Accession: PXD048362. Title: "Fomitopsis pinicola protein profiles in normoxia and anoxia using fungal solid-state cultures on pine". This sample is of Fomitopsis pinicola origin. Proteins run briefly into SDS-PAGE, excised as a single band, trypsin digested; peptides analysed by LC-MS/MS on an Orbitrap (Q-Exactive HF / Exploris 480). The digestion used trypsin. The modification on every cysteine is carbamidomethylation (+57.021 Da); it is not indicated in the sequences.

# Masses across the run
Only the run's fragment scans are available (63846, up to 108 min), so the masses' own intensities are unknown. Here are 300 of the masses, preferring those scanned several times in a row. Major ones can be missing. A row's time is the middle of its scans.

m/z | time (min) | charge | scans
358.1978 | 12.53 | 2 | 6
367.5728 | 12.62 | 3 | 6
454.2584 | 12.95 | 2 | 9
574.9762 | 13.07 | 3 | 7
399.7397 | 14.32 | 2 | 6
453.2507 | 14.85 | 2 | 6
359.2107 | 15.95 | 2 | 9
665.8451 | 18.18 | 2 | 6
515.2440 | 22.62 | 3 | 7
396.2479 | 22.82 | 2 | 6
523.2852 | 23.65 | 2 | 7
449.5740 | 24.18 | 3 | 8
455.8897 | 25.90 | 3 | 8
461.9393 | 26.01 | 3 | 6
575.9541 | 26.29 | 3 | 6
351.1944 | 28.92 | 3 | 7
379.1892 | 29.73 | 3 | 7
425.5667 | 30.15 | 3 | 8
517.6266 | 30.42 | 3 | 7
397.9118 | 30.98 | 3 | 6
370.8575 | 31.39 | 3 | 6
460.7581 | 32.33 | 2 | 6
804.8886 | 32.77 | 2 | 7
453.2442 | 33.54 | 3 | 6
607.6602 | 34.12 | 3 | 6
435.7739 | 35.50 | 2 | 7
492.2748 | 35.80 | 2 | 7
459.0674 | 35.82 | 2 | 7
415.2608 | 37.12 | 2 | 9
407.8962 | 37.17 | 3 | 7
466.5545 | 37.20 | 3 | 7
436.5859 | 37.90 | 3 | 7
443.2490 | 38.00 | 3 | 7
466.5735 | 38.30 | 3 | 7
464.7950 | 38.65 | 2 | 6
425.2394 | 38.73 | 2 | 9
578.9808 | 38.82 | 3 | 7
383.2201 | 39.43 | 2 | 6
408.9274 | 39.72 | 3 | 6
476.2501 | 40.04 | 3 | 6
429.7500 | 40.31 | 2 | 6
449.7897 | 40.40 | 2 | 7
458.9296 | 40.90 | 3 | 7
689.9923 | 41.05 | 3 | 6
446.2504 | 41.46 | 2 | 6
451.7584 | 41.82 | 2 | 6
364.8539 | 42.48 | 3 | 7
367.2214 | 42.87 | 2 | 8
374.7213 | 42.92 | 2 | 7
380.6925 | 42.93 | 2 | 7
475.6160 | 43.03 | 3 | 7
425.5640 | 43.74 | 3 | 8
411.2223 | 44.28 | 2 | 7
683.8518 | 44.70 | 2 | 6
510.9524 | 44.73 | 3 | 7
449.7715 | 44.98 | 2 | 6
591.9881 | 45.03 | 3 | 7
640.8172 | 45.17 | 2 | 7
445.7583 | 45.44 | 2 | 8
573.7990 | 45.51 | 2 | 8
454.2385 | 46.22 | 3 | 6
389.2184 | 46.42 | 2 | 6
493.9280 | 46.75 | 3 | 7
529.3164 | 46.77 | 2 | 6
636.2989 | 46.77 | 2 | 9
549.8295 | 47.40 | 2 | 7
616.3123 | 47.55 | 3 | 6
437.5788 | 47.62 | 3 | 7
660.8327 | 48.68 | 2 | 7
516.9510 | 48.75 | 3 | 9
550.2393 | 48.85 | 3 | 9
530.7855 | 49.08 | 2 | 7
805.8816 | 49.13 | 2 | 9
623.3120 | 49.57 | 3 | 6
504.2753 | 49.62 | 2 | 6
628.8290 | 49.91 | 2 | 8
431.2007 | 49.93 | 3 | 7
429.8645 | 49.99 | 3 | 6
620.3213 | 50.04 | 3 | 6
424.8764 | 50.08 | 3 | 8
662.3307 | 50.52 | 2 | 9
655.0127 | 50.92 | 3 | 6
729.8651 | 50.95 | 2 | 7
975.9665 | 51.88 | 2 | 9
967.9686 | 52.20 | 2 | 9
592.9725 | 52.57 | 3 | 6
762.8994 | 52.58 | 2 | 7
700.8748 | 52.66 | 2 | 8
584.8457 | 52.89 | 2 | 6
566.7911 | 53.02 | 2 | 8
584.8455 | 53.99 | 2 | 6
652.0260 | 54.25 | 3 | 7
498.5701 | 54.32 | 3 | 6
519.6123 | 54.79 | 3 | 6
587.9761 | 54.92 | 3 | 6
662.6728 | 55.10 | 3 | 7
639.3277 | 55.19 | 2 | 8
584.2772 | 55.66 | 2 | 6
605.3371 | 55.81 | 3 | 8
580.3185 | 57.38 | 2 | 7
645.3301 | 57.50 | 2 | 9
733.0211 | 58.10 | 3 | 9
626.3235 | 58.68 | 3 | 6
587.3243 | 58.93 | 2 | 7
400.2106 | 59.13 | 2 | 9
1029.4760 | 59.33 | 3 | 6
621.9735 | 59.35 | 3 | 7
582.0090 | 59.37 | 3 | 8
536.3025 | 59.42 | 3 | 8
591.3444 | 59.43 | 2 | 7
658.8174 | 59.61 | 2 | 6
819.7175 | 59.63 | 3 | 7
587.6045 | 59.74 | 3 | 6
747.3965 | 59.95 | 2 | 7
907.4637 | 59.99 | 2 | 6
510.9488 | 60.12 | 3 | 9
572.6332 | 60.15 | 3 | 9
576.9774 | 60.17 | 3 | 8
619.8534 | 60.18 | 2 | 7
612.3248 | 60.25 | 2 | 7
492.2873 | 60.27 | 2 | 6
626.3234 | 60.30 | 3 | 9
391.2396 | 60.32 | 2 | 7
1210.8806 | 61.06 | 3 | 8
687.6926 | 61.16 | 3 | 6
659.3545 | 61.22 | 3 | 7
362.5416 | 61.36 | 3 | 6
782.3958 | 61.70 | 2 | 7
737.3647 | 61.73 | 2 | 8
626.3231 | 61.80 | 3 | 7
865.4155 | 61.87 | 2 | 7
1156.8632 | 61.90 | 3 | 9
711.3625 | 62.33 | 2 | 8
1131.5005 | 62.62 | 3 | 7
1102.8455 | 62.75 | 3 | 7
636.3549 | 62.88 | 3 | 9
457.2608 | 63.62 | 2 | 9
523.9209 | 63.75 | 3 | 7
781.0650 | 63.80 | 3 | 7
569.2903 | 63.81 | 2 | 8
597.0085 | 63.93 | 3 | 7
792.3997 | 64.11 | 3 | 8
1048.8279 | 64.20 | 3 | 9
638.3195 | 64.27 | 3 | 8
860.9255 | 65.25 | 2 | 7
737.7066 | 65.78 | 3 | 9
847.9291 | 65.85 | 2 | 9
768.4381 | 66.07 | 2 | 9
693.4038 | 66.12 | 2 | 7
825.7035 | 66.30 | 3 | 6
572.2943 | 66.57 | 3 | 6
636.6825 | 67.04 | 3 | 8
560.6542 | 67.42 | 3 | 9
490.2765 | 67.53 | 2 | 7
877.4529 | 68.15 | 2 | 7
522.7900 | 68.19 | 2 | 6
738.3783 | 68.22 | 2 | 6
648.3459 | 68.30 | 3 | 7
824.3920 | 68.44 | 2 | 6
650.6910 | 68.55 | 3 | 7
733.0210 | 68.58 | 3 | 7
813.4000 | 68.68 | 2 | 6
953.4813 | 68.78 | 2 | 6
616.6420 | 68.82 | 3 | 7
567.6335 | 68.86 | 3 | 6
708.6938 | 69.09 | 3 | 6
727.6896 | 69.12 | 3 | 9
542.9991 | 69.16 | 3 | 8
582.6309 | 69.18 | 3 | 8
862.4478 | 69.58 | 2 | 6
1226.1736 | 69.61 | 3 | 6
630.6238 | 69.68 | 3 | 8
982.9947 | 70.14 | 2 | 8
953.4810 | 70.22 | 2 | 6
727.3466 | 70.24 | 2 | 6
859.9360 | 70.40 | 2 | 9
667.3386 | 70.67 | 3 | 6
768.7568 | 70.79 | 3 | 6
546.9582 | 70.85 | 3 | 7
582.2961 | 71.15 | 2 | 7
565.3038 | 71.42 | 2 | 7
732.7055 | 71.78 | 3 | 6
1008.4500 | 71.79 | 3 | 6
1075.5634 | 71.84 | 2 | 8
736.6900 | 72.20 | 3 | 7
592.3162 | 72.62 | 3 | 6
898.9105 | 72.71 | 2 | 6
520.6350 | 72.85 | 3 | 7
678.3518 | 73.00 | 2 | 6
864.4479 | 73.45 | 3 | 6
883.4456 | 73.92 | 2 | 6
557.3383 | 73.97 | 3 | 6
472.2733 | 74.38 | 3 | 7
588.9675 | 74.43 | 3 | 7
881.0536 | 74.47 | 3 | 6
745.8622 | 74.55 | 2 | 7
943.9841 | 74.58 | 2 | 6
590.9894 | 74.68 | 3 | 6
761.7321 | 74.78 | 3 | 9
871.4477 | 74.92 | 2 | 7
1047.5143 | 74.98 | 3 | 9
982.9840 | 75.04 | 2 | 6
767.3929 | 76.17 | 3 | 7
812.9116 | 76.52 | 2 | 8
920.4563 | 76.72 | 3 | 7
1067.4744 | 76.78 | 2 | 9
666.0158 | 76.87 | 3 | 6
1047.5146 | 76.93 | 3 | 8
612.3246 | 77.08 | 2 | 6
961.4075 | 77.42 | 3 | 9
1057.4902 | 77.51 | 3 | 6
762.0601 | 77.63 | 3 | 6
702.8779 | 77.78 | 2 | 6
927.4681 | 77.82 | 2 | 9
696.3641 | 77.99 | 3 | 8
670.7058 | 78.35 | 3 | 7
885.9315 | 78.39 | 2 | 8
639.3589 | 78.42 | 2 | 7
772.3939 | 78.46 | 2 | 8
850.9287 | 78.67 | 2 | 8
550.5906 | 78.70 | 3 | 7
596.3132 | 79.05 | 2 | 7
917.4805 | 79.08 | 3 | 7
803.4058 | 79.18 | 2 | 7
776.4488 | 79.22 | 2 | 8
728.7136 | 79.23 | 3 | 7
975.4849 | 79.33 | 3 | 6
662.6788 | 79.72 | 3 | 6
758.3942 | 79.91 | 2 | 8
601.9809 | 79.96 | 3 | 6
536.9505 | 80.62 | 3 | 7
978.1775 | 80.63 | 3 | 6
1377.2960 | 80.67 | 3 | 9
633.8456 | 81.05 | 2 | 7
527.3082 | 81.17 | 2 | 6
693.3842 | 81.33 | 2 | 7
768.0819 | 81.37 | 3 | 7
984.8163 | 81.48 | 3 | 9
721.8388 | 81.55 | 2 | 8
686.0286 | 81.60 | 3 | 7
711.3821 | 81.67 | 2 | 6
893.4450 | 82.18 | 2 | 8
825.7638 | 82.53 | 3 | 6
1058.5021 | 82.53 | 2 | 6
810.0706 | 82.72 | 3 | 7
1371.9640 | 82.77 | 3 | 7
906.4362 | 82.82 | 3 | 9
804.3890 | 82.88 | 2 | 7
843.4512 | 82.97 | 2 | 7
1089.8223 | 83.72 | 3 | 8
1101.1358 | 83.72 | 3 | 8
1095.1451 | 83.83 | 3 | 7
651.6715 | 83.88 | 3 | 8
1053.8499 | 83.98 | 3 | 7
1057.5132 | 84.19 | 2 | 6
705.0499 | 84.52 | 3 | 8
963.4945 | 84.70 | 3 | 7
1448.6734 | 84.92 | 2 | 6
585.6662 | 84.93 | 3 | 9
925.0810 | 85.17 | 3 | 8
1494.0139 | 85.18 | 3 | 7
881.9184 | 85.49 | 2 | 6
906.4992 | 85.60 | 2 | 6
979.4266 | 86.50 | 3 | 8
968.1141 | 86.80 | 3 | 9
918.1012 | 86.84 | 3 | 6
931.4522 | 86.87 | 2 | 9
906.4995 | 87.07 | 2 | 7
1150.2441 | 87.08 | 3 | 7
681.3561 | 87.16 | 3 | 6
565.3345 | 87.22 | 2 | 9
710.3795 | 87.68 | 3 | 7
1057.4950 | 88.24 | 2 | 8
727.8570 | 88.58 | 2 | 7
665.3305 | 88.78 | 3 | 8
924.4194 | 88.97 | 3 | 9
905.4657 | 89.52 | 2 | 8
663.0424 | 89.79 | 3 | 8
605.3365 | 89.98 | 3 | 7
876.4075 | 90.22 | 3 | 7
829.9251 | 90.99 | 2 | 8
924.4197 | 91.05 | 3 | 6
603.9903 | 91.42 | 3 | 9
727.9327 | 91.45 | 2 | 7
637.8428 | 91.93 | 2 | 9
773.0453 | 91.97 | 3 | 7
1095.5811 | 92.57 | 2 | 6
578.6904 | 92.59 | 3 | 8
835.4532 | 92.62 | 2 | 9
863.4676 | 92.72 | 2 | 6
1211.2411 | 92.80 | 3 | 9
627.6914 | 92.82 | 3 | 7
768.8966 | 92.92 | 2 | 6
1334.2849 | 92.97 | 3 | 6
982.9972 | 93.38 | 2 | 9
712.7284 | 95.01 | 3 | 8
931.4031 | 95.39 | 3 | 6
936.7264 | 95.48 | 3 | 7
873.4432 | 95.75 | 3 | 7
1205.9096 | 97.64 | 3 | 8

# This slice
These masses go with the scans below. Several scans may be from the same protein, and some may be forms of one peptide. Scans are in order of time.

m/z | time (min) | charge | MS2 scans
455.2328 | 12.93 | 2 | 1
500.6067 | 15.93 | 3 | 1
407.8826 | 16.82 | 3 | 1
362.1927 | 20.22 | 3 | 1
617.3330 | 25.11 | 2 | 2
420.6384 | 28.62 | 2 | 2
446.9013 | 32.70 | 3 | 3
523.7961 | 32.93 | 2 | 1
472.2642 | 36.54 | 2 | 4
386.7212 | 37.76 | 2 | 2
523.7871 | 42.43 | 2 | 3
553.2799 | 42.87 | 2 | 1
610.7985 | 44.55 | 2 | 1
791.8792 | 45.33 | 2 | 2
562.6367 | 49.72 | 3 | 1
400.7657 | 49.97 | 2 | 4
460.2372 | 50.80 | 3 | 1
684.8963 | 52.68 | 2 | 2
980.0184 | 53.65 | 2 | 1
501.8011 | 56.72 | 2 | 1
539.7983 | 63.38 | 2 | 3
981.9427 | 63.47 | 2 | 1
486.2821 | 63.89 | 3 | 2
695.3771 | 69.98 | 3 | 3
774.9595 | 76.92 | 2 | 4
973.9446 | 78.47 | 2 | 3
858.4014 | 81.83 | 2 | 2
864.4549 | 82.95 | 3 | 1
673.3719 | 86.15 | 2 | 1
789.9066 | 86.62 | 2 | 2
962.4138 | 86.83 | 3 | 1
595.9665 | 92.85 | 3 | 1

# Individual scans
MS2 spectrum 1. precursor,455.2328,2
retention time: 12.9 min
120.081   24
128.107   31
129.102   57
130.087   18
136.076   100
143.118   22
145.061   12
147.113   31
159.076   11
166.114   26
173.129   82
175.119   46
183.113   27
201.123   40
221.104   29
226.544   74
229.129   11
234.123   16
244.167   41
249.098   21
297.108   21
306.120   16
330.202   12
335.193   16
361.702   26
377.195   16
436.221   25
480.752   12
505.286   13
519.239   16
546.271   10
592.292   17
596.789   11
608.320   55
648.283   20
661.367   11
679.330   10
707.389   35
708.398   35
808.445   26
Identified fragments:
- y1-H2O+, 129.10
- y2+, 244.17
- y1+, 147.11
- a2+, 221.10
- immonium F, 120.08
- b2+, 249.10
- y1-NH3+, 130.09
- b3+, 306.12
- y6+, 661.37
Assignment: [-17.0265]-QHGVFNPK
How sure: 99%
From: Malate dehydrogenase (FOMPIDRAFT_1024432, S8FKK1, Fomitopsis schrenkii)

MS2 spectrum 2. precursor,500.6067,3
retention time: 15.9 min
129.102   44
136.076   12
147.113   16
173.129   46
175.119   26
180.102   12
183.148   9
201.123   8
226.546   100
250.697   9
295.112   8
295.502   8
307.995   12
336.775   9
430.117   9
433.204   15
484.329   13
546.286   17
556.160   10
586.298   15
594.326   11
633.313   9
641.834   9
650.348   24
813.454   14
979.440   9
Identified fragments:
- a2+, 173.13
- y1+, 175.12
- y11++, 650.35
- y4+, 546.29
- y3+, 433.20
- y10++, 586.30
- y7+, 813.45
- y11-NH3++, 641.83
- b2+, 201.12
Assignment: TVKDKDGPILEER
How sure: 99%
From: TPR-like protein (DAEQUDRAFT_432604, A0A165NGL0, Daedalea quercina)

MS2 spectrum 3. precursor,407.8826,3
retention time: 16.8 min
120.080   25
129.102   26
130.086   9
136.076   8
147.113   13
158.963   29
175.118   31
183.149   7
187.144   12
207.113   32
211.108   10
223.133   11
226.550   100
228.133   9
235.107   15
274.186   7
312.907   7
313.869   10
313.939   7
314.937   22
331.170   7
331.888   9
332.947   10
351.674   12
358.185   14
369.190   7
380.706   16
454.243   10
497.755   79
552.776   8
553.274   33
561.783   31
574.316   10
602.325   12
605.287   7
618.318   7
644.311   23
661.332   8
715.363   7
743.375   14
Identified fragments:
- y8++, 497.76
- y9-NH3++, 553.27
- internal SF-CO, 207.11
- y1+, 175.12
- y9++, 561.78
- immonium F, 120.08
- y5-NH3+, 644.31
- y6++, 380.71
- internal SF, 235.11
- y6-NH3+, 743.38
- y3++, 223.13
- b2-NH3+, 211.11
- y7++, 454.24
- b2+, 228.13
- y5+, 661.33
- y9-H2O++, 552.78
- y5++, 331.17
Assignment: VQSFVSENRR
How sure: 99%
From: TPR-like protein (DAEQUDRAFT_432604, A0A165NGL0, Daedalea quercina)

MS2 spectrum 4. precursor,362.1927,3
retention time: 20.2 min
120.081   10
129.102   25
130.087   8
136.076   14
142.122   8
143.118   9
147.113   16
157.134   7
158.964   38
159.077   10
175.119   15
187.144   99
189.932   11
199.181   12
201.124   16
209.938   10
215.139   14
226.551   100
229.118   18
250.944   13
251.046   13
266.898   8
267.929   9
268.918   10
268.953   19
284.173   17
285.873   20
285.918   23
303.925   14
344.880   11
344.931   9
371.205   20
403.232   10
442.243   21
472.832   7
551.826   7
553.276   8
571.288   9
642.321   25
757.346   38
Identified fragments:
- a2+, 187.14
- y7+, 757.35
- y1-H2O+, 129.10
- y6+, 642.32
- y4+, 442.24
- y3+, 371.21
- y2+, 284.17
- y1+, 147.11
- b2+, 215.14
- y5+, 571.29
- y1-NH3+, 130.09
- y5-H2O+, 553.28
Assignment: TLLDAEASHK
How sure: 99%
From: Dihydroorotate dehydrogenase (quinone), mitochondrial (FOMPIDRAFT_1023363, S8EDI6, Fomitopsis schrenkii)

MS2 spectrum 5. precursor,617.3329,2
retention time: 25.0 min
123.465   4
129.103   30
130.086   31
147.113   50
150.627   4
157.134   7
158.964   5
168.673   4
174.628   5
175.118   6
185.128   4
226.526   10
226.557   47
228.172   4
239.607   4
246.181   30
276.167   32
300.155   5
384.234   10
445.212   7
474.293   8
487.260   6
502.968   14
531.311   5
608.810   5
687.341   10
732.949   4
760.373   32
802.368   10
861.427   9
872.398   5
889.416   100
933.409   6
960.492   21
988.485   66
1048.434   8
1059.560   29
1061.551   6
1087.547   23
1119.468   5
Identified fragments:
- b8+, 889.42
- b9+, 988.49
- y1+, 147.11
- b7+, 760.37
- y1-NH3+, 130.09
- y2+, 246.18
- y1-H2O+, 129.10
- a10+, 1059.56
- b10+, 1087.55
- a9+, 960.49
- b3+, 384.23
- y4+, 474.29
- b8++, 445.21
- b8-NH3+, 872.40
- y2-H2O+, 228.17
Assignment: RVQFGGDEVVK
How sure: 99%
From: Malate dehydrogenase (FOMPIDRAFT_1024432, S8FKK1, Fomitopsis schrenkii)
Likely interfering peptide: LADMDAESGPAR, 2+, precursor 616.78. Ions: y1+ 175.12, b2+ 185.13, b3+ 300.16, y5+ 487.26, y7+ 687.34, y8+ 802.37, y9+ 933.41, y10+ 1048.43, y11+ 1119.47

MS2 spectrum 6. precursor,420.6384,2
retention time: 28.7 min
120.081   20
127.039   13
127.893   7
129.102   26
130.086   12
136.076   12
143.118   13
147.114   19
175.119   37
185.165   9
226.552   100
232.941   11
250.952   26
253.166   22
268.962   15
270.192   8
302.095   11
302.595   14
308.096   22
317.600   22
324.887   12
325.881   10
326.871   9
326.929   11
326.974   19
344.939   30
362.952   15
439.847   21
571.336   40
Identified fragments: no ion series assigned
Assignment: no reliable match

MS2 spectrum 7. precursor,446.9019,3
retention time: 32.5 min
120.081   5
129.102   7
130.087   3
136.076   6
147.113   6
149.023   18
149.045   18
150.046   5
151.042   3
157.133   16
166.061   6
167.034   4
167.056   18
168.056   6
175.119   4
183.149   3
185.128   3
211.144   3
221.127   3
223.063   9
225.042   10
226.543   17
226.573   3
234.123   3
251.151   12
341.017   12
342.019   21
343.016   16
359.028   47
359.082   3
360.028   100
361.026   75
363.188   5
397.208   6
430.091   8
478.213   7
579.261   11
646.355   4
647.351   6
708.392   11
Identified fragments:
- b2+, 251.15
- y5+, 579.26
- y4+, 478.21
- y1-H2O+, 129.10
- b6+, 647.35
- y1+, 147.11
- y3+, 363.19
- y1-NH3+, 130.09
Assignment: IHPLGELTDSEK
How sure: 90%
From: Malate dehydrogenase (FOMPIDRAFT_1024432, S8FKK1, Fomitopsis schrenkii)

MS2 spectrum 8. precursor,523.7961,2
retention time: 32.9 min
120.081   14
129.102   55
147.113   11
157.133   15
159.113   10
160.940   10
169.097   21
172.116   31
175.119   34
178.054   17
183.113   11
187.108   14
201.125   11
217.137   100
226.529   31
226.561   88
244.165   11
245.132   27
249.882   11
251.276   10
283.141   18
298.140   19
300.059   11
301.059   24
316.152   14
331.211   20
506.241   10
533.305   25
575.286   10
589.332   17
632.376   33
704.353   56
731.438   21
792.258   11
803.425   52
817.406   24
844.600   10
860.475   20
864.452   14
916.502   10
Identified fragments:
- y1+, 175.12
- y6+, 632.38
- y5+, 533.31
- y7+, 731.44
- b2-H2O+, 169.10
- y8+, 860.48
- b3-H2O+, 298.14
- b2+, 187.11
- b3+, 316.15
- a2+, 159.11
Assignment: VSEVVSTLGR
How sure: 99%
From: NAD-binding protein (FOMPIDRAFT_92574, S8DWG4, Fomitopsis schrenkii)

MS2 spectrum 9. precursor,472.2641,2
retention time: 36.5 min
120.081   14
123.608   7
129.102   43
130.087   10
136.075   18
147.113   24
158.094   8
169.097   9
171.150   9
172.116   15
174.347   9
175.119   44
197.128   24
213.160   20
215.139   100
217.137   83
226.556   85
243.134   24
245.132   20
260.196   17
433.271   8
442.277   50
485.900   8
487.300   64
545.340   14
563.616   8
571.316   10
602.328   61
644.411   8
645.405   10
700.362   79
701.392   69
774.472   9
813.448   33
Identified fragments:
- a2+, 215.14
- y7+, 701.39
- y5+, 487.30
- y6+, 602.33
- y1+, 175.12
- b2+, 243.13
- y1-NH3+, 158.09
Assignment: EIVDGLAAR
How sure: 95%
From: NAD(P) transhydrogenase, mitochondrial (FOMPIDRAFT_125008, S8ELV9, Fomitopsis schrenkii)
Likely interfering peptide: MLEEPLGR, 2+, precursor 472.75. Ions: b2+ 245.13, y4+ 442.28, y5+ 571.32, y6+ 700.36, y7+ 813.45

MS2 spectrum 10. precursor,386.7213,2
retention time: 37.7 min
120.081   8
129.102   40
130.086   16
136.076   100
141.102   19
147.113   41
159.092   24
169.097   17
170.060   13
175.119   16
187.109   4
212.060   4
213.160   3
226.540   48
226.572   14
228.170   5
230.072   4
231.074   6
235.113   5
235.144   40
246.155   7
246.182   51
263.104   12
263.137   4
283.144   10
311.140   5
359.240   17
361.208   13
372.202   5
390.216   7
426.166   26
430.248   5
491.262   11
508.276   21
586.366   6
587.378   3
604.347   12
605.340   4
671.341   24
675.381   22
Identified fragments: no ion series assigned
Assignment: unassigned

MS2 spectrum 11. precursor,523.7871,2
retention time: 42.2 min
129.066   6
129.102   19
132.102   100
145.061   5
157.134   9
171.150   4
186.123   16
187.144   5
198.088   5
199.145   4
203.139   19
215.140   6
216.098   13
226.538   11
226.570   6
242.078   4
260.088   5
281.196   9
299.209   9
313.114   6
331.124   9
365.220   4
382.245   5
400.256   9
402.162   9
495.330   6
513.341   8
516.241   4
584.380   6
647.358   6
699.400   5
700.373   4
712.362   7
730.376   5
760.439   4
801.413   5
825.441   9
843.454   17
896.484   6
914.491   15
Identified fragments:
- y1-H2O+, 129.10
- b3+, 216.10
- y6+, 647.36
- b2+, 129.07
- b3-H2O+, 198.09
- y7+, 760.44
Assignment: AGSALNLMAAK
How sure: 90%
From: Aconitate hydratase, mitochondrial (FOMPIDRAFT_1051810, S8FI30, Fomitopsis schrenkii)
Likely interfering peptide: GKITIADSGAI, 2+, precursor 523.30. Ions: y1+ 132.10, b2+ 186.12, y2+ 203.14, b3+ 299.21, b4+ 400.26, b5+ 513.34, b6+ 584.38, b7+ 699.40, b9+ 843.45, b10+ 914.49

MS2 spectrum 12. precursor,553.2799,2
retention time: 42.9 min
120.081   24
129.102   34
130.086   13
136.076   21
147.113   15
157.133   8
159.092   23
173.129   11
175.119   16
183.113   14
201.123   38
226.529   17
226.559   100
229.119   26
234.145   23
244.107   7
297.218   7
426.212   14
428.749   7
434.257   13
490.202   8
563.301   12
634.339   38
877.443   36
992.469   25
Identified fragments:
- y6+, 634.34
- a2+, 201.12
- y8+, 877.44
- y1-H2O+, 129.10
- b2+, 229.12
- y9+, 992.47
- y2+, 234.15
- immonium W, 159.09
- y1+, 147.11
- y4+, 434.26
- y1-NH3+, 130.09
- y5+, 563.30
- internal GW, 244.11
Assignment: LDGWAETVSK
How sure: 99%
From: NIPSNAP domain-containing protein (FOMPIDRAFT_1022459, S8EGZ4, Fomitopsis schrenkii)

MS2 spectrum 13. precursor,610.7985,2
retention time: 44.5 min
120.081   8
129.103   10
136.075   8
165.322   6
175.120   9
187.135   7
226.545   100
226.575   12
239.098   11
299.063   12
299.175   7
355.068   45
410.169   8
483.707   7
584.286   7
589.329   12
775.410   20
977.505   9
Identified fragments:
- y6+, 775.41
- y5+, 589.33
- y1+, 175.12
- y8+, 977.51
Assignment: ENTTWSEVVR
How sure: 90%
From: Dihydroorotate dehydrogenase (quinone), mitochondrial (FOMPIDRAFT_1023363, S8EDI6, Fomitopsis schrenkii)

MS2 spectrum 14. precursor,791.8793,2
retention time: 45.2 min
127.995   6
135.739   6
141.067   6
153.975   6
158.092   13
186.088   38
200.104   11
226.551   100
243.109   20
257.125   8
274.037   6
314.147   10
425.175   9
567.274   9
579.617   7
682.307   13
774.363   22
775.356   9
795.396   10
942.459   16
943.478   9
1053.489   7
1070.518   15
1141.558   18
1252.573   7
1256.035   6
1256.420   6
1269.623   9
Identified fragments:
- b2+, 186.09
- b3+, 243.11
- y9+, 1141.56
- y7+, 942.46
- y8+, 1070.52
- y5+, 682.31
- a2+, 158.09
- internal AQ, 200.10
- b4+, 314.15
- y6+, 795.40
- y4+, 567.27
- y10+, 1269.62
- b5-NH3+, 425.18
- internal GAQ, 257.13
- y8-NH3+, 1053.49
- y10-NH3+, 1252.57
Assignment: NAGAQAQFLDEQYK
How sure: 99%
From: NAD(P) transhydrogenase, mitochondrial (FOMPIDRAFT_125008, S8ELV9, Fomitopsis schrenkii)

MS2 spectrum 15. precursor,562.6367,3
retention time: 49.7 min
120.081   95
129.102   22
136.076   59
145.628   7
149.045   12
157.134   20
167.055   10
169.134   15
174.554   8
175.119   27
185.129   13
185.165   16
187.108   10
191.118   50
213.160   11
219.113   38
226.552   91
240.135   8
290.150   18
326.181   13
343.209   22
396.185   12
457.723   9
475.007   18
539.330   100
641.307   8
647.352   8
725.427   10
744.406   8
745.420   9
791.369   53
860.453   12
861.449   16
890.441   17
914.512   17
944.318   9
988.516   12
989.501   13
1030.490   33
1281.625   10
Identified fragments:
- y5+, 539.33
- immonium Y, 136.08
- b7+, 791.37
- b10-H2O+, 1030.49
- y1+, 175.12
- y3+, 343.21
- b8+, 890.44
- y3-NH3+, 326.18
- b7++, 396.19
- y7+, 725.43
Assignment: YRVDAADVASVPVPAR
How sure: 90%
From: Ubiquitin carboxyl-terminal hydrolase (FOMPIDRAFT_161665, S8DTB6, Fomitopsis schrenkii)

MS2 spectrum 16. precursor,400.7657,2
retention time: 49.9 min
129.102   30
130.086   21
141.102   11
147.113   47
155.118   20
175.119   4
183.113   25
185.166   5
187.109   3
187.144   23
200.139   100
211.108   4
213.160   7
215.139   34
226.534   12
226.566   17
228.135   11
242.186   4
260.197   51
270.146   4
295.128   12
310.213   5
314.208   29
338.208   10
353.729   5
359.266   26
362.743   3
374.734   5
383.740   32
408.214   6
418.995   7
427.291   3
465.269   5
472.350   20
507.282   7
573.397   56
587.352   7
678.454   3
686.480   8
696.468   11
Identified fragments:
- a2+, 200.14
- y5+, 573.40
- y2+, 260.20
- y1+, 147.11
- internal LT, 215.14
- y1-H2O+, 129.10
- internal TLV, 314.21
- y3+, 359.27
- internal LT-CO, 187.14
- y1-NH3+, 130.09
- y4+, 472.35
- b2+, 228.14
- y6+, 686.48
- internal LV, 213.16
- internal LV-CO, 185.17
- y2-H2O+, 242.19
- b2-NH3+, 211.11
- internal LTLV, 427.29
Assignment: NLTLVLK
How sure: 98%
From: Aconitate hydratase, mitochondrial (FOMPIDRAFT_1051810, S8FI30, Fomitopsis schrenkii)

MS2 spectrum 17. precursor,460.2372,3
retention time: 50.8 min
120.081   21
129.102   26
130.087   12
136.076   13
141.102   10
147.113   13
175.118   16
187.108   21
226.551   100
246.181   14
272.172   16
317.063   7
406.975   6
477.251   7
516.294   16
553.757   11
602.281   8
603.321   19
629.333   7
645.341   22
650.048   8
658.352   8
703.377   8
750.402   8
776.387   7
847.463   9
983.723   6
Identified fragments:
- y5+, 645.34
- immonium F, 120.08
- b6+, 603.32
- y4+, 516.29
- y1+, 175.12
- y2+, 272.17
- y6+, 776.39
Assignment: KANAFAMEMIPR
How sure: 90%
From: NAD(P) transhydrogenase, mitochondrial (FOMPIDRAFT_125008, S8ELV9, Fomitopsis schrenkii)

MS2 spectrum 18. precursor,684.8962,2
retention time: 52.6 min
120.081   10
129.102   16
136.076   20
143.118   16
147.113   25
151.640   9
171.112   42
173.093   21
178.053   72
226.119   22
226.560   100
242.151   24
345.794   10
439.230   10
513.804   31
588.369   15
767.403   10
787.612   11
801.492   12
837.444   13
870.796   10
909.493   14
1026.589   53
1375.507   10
Identified fragments:
- y9+, 1026.59
- b2+, 171.11
- y9++, 513.80
- y1+, 147.11
- b3+, 242.15
- a2+, 143.12
- y1-H2O+, 129.10
- y5+, 588.37
- y7+, 801.49
- internal PQNV, 439.23
Assignment: VAATPQNVTNLIK
How sure: 99%
From: NAD(P) transhydrogenase, mitochondrial (FOMPIDRAFT_125008, S8ELV9, Fomitopsis schrenkii)

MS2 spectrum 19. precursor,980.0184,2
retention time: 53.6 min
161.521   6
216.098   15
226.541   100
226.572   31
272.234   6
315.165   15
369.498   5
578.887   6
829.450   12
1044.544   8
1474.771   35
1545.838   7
Identified fragments:
- y14+, 1474.77
- b2+, 216.10
- b3+, 315.17
- y8+, 829.45
- y10+, 1044.54
Assignment: TNVVAPGYINTPTNSGVVR
How sure: 90%
From: NAD-binding protein (FOMPIDRAFT_92574, S8DWG4, Fomitopsis schrenkii)

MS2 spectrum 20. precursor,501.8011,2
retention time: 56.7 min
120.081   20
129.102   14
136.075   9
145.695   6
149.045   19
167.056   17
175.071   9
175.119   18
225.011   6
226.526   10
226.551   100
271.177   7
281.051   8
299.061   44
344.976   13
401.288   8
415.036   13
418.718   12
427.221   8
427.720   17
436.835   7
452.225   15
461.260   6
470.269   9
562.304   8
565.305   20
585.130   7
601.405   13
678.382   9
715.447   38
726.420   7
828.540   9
Identified fragments:
- y6+, 715.45
- y1+, 175.12
- y5+, 601.41
- b2+, 175.07
- y3+, 401.29
- y2-NH3+, 271.18
Assignment: SSINSLLLR
How sure: 99%
From: P-loop containing nucleoside triphosphate hydrolase protein (FOMPIDRAFT_160922, S8DVJ1, Fomitopsis schrenkii)

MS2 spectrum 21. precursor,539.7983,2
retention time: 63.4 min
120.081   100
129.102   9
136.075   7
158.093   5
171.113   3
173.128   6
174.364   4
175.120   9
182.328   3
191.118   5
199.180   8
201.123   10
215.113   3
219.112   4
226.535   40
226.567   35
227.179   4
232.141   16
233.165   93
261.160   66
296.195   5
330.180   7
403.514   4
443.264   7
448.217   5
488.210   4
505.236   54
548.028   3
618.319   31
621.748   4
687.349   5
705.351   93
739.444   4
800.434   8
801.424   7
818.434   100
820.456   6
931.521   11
Identified fragments:
- y8+, 818.43
- immonium F, 120.08
- a2+, 233.17
- y7+, 705.35
- b2+, 261.16
- y5+, 505.24
- y6+, 618.32
- y2+, 232.14
- y9+, 931.52
- internal LS, 201.12
- y1+, 175.12
- y8-H2O+, 800.43
- b4-H2O+, 443.26
- internal LS-CO, 173.13
- y4+, 448.22
- y1-NH3+, 158.09
- y7-H2O+, 687.35
- y5-NH3+, 488.21
- y2-NH3+, 215.11
- internal IG, 171.11
Assignment: FLLSIGSEGR
How sure: 99%
From: NAD(P) transhydrogenase, mitochondrial (FOMPIDRAFT_125008, S8ELV9, Fomitopsis schrenkii)

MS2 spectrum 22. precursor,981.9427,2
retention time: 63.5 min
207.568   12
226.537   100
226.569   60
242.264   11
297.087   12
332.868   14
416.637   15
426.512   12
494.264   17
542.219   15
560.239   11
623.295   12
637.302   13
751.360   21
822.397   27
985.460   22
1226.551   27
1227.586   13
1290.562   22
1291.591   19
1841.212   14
Identified fragments:
- y8+, 822.40
- y12+, 1290.56
- y9+, 985.46
- y7+, 751.36
- y4+, 494.26
- b7-H2O+, 542.22
- y5+, 623.30
Assignment: DGAGSATLSM[+15.9949]AYAGAEFAEK
How sure: 90%
From: Malate dehydrogenase (FOMPIDRAFT_1024432, S8FKK1, Fomitopsis schrenkii)

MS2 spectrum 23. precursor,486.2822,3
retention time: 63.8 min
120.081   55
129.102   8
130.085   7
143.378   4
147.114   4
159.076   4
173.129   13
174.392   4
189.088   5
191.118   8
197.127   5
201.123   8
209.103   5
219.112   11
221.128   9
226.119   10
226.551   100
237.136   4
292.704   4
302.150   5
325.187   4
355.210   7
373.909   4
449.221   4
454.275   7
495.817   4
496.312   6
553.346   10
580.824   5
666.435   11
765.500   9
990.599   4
Identified fragments:
- immonium F, 120.08
- y6+, 666.44
- b2+, 219.11
- y5+, 553.35
- internal PQ, 226.12
- y7+, 765.50
- a2+, 191.12
- y1-H2O+, 129.10
- y2-NH3+, 201.12
- y4+, 454.28
- y1-NH3+, 130.09
- y3+, 355.21
- internal HA, 209.10
- b3-H2O+, 302.15
- y1+, 147.11
- y9+, 990.60
- internal PQV, 325.19
- b4-H2O+, 449.22
- internal VH, 237.14
- y9++, 495.82
Assignment: FATFPQVLVVHAK
How sure: 99%
From: Ubiquitin carboxyl-terminal hydrolase (FOMPIDRAFT_161665, S8DTB6, Fomitopsis schrenkii)

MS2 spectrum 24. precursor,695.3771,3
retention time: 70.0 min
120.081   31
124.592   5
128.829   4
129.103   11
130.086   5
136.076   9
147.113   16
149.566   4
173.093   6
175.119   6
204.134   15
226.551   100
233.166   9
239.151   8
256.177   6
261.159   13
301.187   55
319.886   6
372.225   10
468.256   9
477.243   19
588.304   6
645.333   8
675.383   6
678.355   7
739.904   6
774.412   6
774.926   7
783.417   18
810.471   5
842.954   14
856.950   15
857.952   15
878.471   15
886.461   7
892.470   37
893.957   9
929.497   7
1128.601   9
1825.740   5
Identified fragments:
- y3+, 301.19
- b16++, 892.47
- b2-NH3++, 120.08
- b8++, 477.24
- b14++, 783.42
- y1+, 147.11
- b15++, 856.95
- y2+, 204.13
- y1-H2O+, 129.10
- y4+, 372.23
- b4+, 468.26
- b2-NH3+, 239.15
- b2+, 256.18
- b12++, 675.38
- b14-H2O++, 774.41
- b13++, 739.90
- y1-NH3+, 130.09
Assignment: VRPDDRVDILGLESFAPGK
How sure: 99%
From: Aconitate hydratase, mitochondrial (FOMPIDRAFT_1051810, S8FI30, Fomitopsis schrenkii)

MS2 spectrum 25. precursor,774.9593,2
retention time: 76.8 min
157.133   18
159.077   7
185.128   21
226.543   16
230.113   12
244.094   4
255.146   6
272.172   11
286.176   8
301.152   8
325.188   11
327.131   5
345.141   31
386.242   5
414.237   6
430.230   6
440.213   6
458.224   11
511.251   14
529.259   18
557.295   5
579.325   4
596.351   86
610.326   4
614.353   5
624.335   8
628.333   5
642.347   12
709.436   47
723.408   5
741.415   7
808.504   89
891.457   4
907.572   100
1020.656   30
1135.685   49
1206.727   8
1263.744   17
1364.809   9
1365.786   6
Identified fragments:
- y9+, 907.57
- y8+, 808.50
- y6+, 596.35
- y11+, 1135.69
- y7+, 709.44
- internal TGAD, 345.14
- y10+, 1020.66
- b2+, 185.13
- b6+, 529.26
- a2+, 157.13
- y13+, 1263.74
- b6-H2O+, 511.25
- internal TGA, 230.11
- b7+, 642.35
- y2+, 272.17
- b4-H2O+, 325.19
- b7-H2O+, 624.34
- y12+, 1206.73
- b3+, 286.18
- b8+, 741.42
- internal TG, 159.08
- y2-NH3+, 255.15
- b5+, 414.24
- b8-H2O+, 723.41
- a7+, 614.35
- a5+, 386.24
- internal GAD, 244.09
- y6-NH3+, 579.33
Assignment: ALTGADIVVIPAGVPR
How sure: 99%
From: Malate dehydrogenase (FOMPIDRAFT_1024432, S8FKK1, Fomitopsis schrenkii)

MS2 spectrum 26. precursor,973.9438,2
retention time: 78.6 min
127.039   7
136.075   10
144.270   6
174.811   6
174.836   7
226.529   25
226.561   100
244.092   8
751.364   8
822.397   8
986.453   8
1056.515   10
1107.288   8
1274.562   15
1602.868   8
Relative to scan 22, the neutral mass is about 16.00 Da lighter. Shared peaks include scan 22's y7+ and y8+. Shifted by that mass: that scan's y12+ to 1274.56.
Identified fragments:
- y12+, 1274.56
- immonium Y, 136.08
- y10+, 1056.52
- y7+, 751.36
- b3+, 244.09
- y8+, 822.40
Assignment: DGAGSATLSMAYAGAEFAEK
How sure: 90%
From: Malate dehydrogenase (FOMPIDRAFT_1024432, S8FKK1, Fomitopsis schrenkii)

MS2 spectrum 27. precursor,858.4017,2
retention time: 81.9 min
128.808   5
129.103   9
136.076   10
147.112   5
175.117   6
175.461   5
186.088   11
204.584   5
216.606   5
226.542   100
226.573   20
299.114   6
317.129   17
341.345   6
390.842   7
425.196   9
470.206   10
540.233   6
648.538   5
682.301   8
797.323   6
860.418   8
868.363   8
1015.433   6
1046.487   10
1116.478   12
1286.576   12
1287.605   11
Identified fragments:
- b3+, 317.13
- y12+, 1286.58
- y10+, 1116.48
- b2+, 186.09
- immonium Y, 136.08
- b5-NH3+, 470.21
- y1-H2O+, 129.10
- y3+, 425.20
- y6+, 682.30
- y8+, 868.36
- y9+, 1015.43
- y7+, 797.32
- y4+, 540.23
- b3-H2O+, 299.11
- y1+, 147.11
Assignment: QGMLGLTFADAADYDK
How sure: 99%
From: Aconitate hydratase, mitochondrial (FOMPIDRAFT_1051810, S8FI30, Fomitopsis schrenkii)

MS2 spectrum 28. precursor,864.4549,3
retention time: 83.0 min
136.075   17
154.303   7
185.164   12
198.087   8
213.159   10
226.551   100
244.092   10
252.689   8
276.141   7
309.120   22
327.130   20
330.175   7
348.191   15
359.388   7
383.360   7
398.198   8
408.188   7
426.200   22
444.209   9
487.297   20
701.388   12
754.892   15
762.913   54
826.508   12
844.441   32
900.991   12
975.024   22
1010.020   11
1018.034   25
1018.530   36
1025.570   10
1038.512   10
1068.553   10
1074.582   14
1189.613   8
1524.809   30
Identified fragments:
- y14++, 762.91
- y18++ 13C, 1018.53
- y15++, 844.44
- y14+, 1524.81
- y18++, 1018.03
- b5-H2O+, 426.20
- y5+, 487.30
- b4-H2O+, 327.13
- immonium Y, 136.08
- internal ISF, 348.19
- y19++, 1074.58
- internal VI-CO, 185.16
- y7+, 701.39
- y16++, 900.99
- b3+, 244.09
- internal VI, 213.16
- b5+, 444.21
Assignment: EGGTVISFLYPNQNKEIVDGLAAR
How sure: 90%
From: NAD(P) transhydrogenase, mitochondrial (FOMPIDRAFT_125008, S8ELV9, Fomitopsis schrenkii)

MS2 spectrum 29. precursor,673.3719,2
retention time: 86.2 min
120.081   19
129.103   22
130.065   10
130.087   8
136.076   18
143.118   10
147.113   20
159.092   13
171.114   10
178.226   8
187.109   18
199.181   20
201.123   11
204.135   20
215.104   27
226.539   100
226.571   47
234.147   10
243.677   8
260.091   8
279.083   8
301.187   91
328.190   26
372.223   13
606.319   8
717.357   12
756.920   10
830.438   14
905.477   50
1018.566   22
Compared with scan 24, the neutral mass is about 738.38 Da lighter. The peaks in common include that scan's y1+, y2+, y3+ and y4+.
Identified fragments:
- y3+, 301.19
- y9+, 905.48
- b2+, 215.10
- b3+, 328.19
- y1-H2O+, 129.10
- y10+, 1018.57
- y2+, 204.14
- y1+, 147.11
- immonium F, 120.08
- a2+, 187.11
- y8-H2O+, 830.44
- y4+, 372.22
- y7-H2O+, 717.36
- internal LG, 171.11
- internal LG-CO, 143.12
- y6+, 606.32
- y1-NH3+, 130.09
Assignment: VDILGLESFAPGK
How sure: 99%
From: Aconitate hydratase, mitochondrial (FOMPIDRAFT_1051810, S8FI30, Fomitopsis schrenkii)

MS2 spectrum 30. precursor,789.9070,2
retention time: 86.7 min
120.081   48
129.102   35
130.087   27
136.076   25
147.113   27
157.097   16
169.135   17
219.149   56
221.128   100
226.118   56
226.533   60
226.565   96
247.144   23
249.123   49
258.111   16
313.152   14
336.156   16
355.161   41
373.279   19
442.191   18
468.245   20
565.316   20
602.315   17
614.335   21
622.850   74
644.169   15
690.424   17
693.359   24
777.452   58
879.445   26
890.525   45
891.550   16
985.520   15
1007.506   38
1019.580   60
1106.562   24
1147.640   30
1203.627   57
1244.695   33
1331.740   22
Identified fragments:
- y11+, 1203.63
- a2+, 219.15
- immonium F, 120.08
- y9+, 1007.51
- y7+, 879.45
- y6+, 693.36
- y10+, 1106.56
- b2+, 247.14
- y11++, 602.32
Assignment: FVEPVGAWFSQVGR
How sure: 90%
From: NIPSNAP domain-containing protein (FOMPIDRAFT_1022459, S8EGZ4, Fomitopsis schrenkii)
Likely interfering peptide: TFSPQEISSMVLIK, 2+, precursor 790.42. Ions: y1+ 147.11, b2+ 249.12, b3+ 336.16, y3+ 373.28, y6+ 690.42, y7+ 777.45, y9+ 1019.58, y10+ 1147.64, y11+ 1244.70

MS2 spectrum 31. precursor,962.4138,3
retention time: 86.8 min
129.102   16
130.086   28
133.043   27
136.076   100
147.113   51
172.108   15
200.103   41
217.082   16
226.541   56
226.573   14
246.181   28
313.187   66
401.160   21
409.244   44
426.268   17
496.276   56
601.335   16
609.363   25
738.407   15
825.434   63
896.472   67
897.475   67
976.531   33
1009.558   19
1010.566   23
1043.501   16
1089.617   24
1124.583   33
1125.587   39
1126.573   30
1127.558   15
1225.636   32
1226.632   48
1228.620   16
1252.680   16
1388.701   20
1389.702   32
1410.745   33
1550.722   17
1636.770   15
Identified fragments: no ion series assigned
Assignment: not identified

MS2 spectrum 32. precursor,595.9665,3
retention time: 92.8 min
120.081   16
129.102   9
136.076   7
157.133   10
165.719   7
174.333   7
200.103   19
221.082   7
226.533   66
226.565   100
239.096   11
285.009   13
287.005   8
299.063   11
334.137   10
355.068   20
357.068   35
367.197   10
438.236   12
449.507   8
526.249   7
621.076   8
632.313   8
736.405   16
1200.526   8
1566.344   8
Identified fragments:
- b2+, 200.10
- immonium F, 120.08
- y7+, 736.41
- y4+, 438.24
- y3+, 367.20
- y1-H2O+, 129.10
- b6+, 632.31
- immonium Y, 136.08
Assignment: AQVFDALSSMANIAGYK
How sure: 90%
From: NAD(P) transhydrogenase, mitochondrial (FOMPIDRAFT_125008, S8ELV9, Fomitopsis schrenkii)

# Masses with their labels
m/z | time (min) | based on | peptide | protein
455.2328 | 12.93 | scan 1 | [-17.0265]-QHGVFNPK | Malate dehydrogenase (S8FKK1)
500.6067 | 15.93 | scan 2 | TVKDKDGPILEER | TPR-like protein (A0A165NGL0)
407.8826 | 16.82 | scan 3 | VQSFVSENRR | TPR-like protein (A0A165NGL0)
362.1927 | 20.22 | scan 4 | TLLDAEASHK | Dihydroorotate dehydrogenase (quinone), mitochondrial (S8EDI6)
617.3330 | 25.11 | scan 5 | RVQFGGDEVVK | Malate dehydrogenase (S8FKK1)
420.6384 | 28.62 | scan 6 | unknown | -
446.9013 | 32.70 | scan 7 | IHPLGELTDSEK | Malate dehydrogenase (S8FKK1)
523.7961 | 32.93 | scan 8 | VSEVVSTLGR | NAD-binding protein (S8DWG4)
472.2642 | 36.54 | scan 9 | EIVDGLAAR | NAD(P) transhydrogenase, mitochondrial (S8ELV9)
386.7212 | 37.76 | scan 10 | unknown | -
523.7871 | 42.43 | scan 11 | AGSALNLMAAK | Aconitate hydratase, mitochondrial (S8FI30)
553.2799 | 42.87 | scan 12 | LDGWAETVSK | NIPSNAP domain-containing protein (S8EGZ4)
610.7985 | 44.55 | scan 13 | ENTTWSEVVR | Dihydroorotate dehydrogenase (quinone), mitochondrial (S8EDI6)
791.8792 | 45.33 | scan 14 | NAGAQAQFLDEQYK | NAD(P) transhydrogenase, mitochondrial (S8ELV9)
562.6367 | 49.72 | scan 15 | YRVDAADVASVPVPAR | Ubiquitin carboxyl-terminal hydrolase (S8DTB6)
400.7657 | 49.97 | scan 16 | NLTLVLK | Aconitate hydratase, mitochondrial (S8FI30)
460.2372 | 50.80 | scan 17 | KANAFAMEMIPR | NAD(P) transhydrogenase, mitochondrial (S8ELV9)
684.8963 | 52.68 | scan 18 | VAATPQNVTNLIK | NAD(P) transhydrogenase, mitochondrial (S8ELV9)
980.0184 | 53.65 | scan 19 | TNVVAPGYINTPTNSGVVR | NAD-binding protein (S8DWG4)
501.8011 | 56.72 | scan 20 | SSINSLLLR | P-loop containing nucleoside triphosphate hydrolase protein (S8DVJ1)
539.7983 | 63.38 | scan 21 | FLLSIGSEGR | NAD(P) transhydrogenase, mitochondrial (S8ELV9)
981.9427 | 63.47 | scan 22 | DGAGSATLSM[+15.9949]AYAGAEFAEK | Malate dehydrogenase (S8FKK1)
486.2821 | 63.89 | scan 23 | FATFPQVLVVHAK | Ubiquitin carboxyl-terminal hydrolase (S8DTB6)
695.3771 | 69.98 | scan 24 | VRPDDRVDILGLESFAPGK | Aconitate hydratase, mitochondrial (S8FI30)
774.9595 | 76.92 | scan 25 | ALTGADIVVIPAGVPR | Malate dehydrogenase (S8FKK1)
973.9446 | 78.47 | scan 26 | DGAGSATLSMAYAGAEFAEK | Malate dehydrogenase (S8FKK1)
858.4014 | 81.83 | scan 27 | QGMLGLTFADAADYDK | Aconitate hydratase, mitochondrial (S8FI30)
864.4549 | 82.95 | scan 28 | EGGTVISFLYPNQNKEIVDGLAAR | NAD(P) transhydrogenase, mitochondrial (S8ELV9)
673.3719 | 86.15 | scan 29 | VDILGLESFAPGK | Aconitate hydratase, mitochondrial (S8FI30)
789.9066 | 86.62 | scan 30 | FVEPVGAWFSQVGR | NIPSNAP domain-containing protein (S8EGZ4)
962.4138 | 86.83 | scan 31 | unknown | -
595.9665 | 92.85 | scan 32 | AQVFDALSSMANIAGYK | NAD(P) transhydrogenase, mitochondrial (S8ELV9)

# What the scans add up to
- Scans 1, 5, 7, 22, 25 and 26: 5 peptides of Malate dehydrogenase (FOMPIDRAFT_1024432, S8FKK1, Fomitopsis schrenkii). These scans cover residues 68-83, 128-135, 204-214, 217-236 and 290-301 of its 327 residues.
- Scans 2 and 3: 2 peptides of TPR-like protein (DAEQUDRAFT_432604, A0A165NGL0, Daedalea quercina). These scans cover residues 14-23 and 74-86 of its 257 residues.
- Scans 4 and 13: 2 peptides of Dihydroorotate dehydrogenase (quinone), mitochondrial (FOMPIDRAFT_1023363, S8EDI6, Fomitopsis schrenkii). These scans cover residues 6-15 and 361-370 of its 447 residues.
- Scans 8 and 19: 2 peptides of NAD-binding protein (FOMPIDRAFT_92574, S8DWG4, Fomitopsis schrenkii). These scans cover residues 73-82 and 179-197 of its 251 residues.
- Scans 9, 14, 17, 18, 21, 28 and 32: 7 peptides of NAD(P) transhydrogenase, mitochondrial (FOMPIDRAFT_125008, S8ELV9, Fomitopsis schrenkii). These scans cover residues 54-66, 77-90, 125-160, 164-180 and 373-382 of its 1042 residues.
- Scans 11, 16, 24, 27 and 29: 5 peptides of Aconitate hydratase, mitochondrial (FOMPIDRAFT_1051810, S8FI30, Fomitopsis schrenkii). These scans cover residues 684-725 and 750-760 of its 765 residues.
- Scans 12 and 30: 2 peptides of NIPSNAP domain-containing protein (FOMPIDRAFT_1022459, S8EGZ4, Fomitopsis schrenkii). These scans cover residues 198-211 and 237-246 of its 268 residues.
- Scans 15 and 23: 2 peptides of Ubiquitin carboxyl-terminal hydrolase (FOMPIDRAFT_161665, S8DTB6, Fomitopsis schrenkii). These scans cover residues 478-493 and 542-554 of its 806 residues.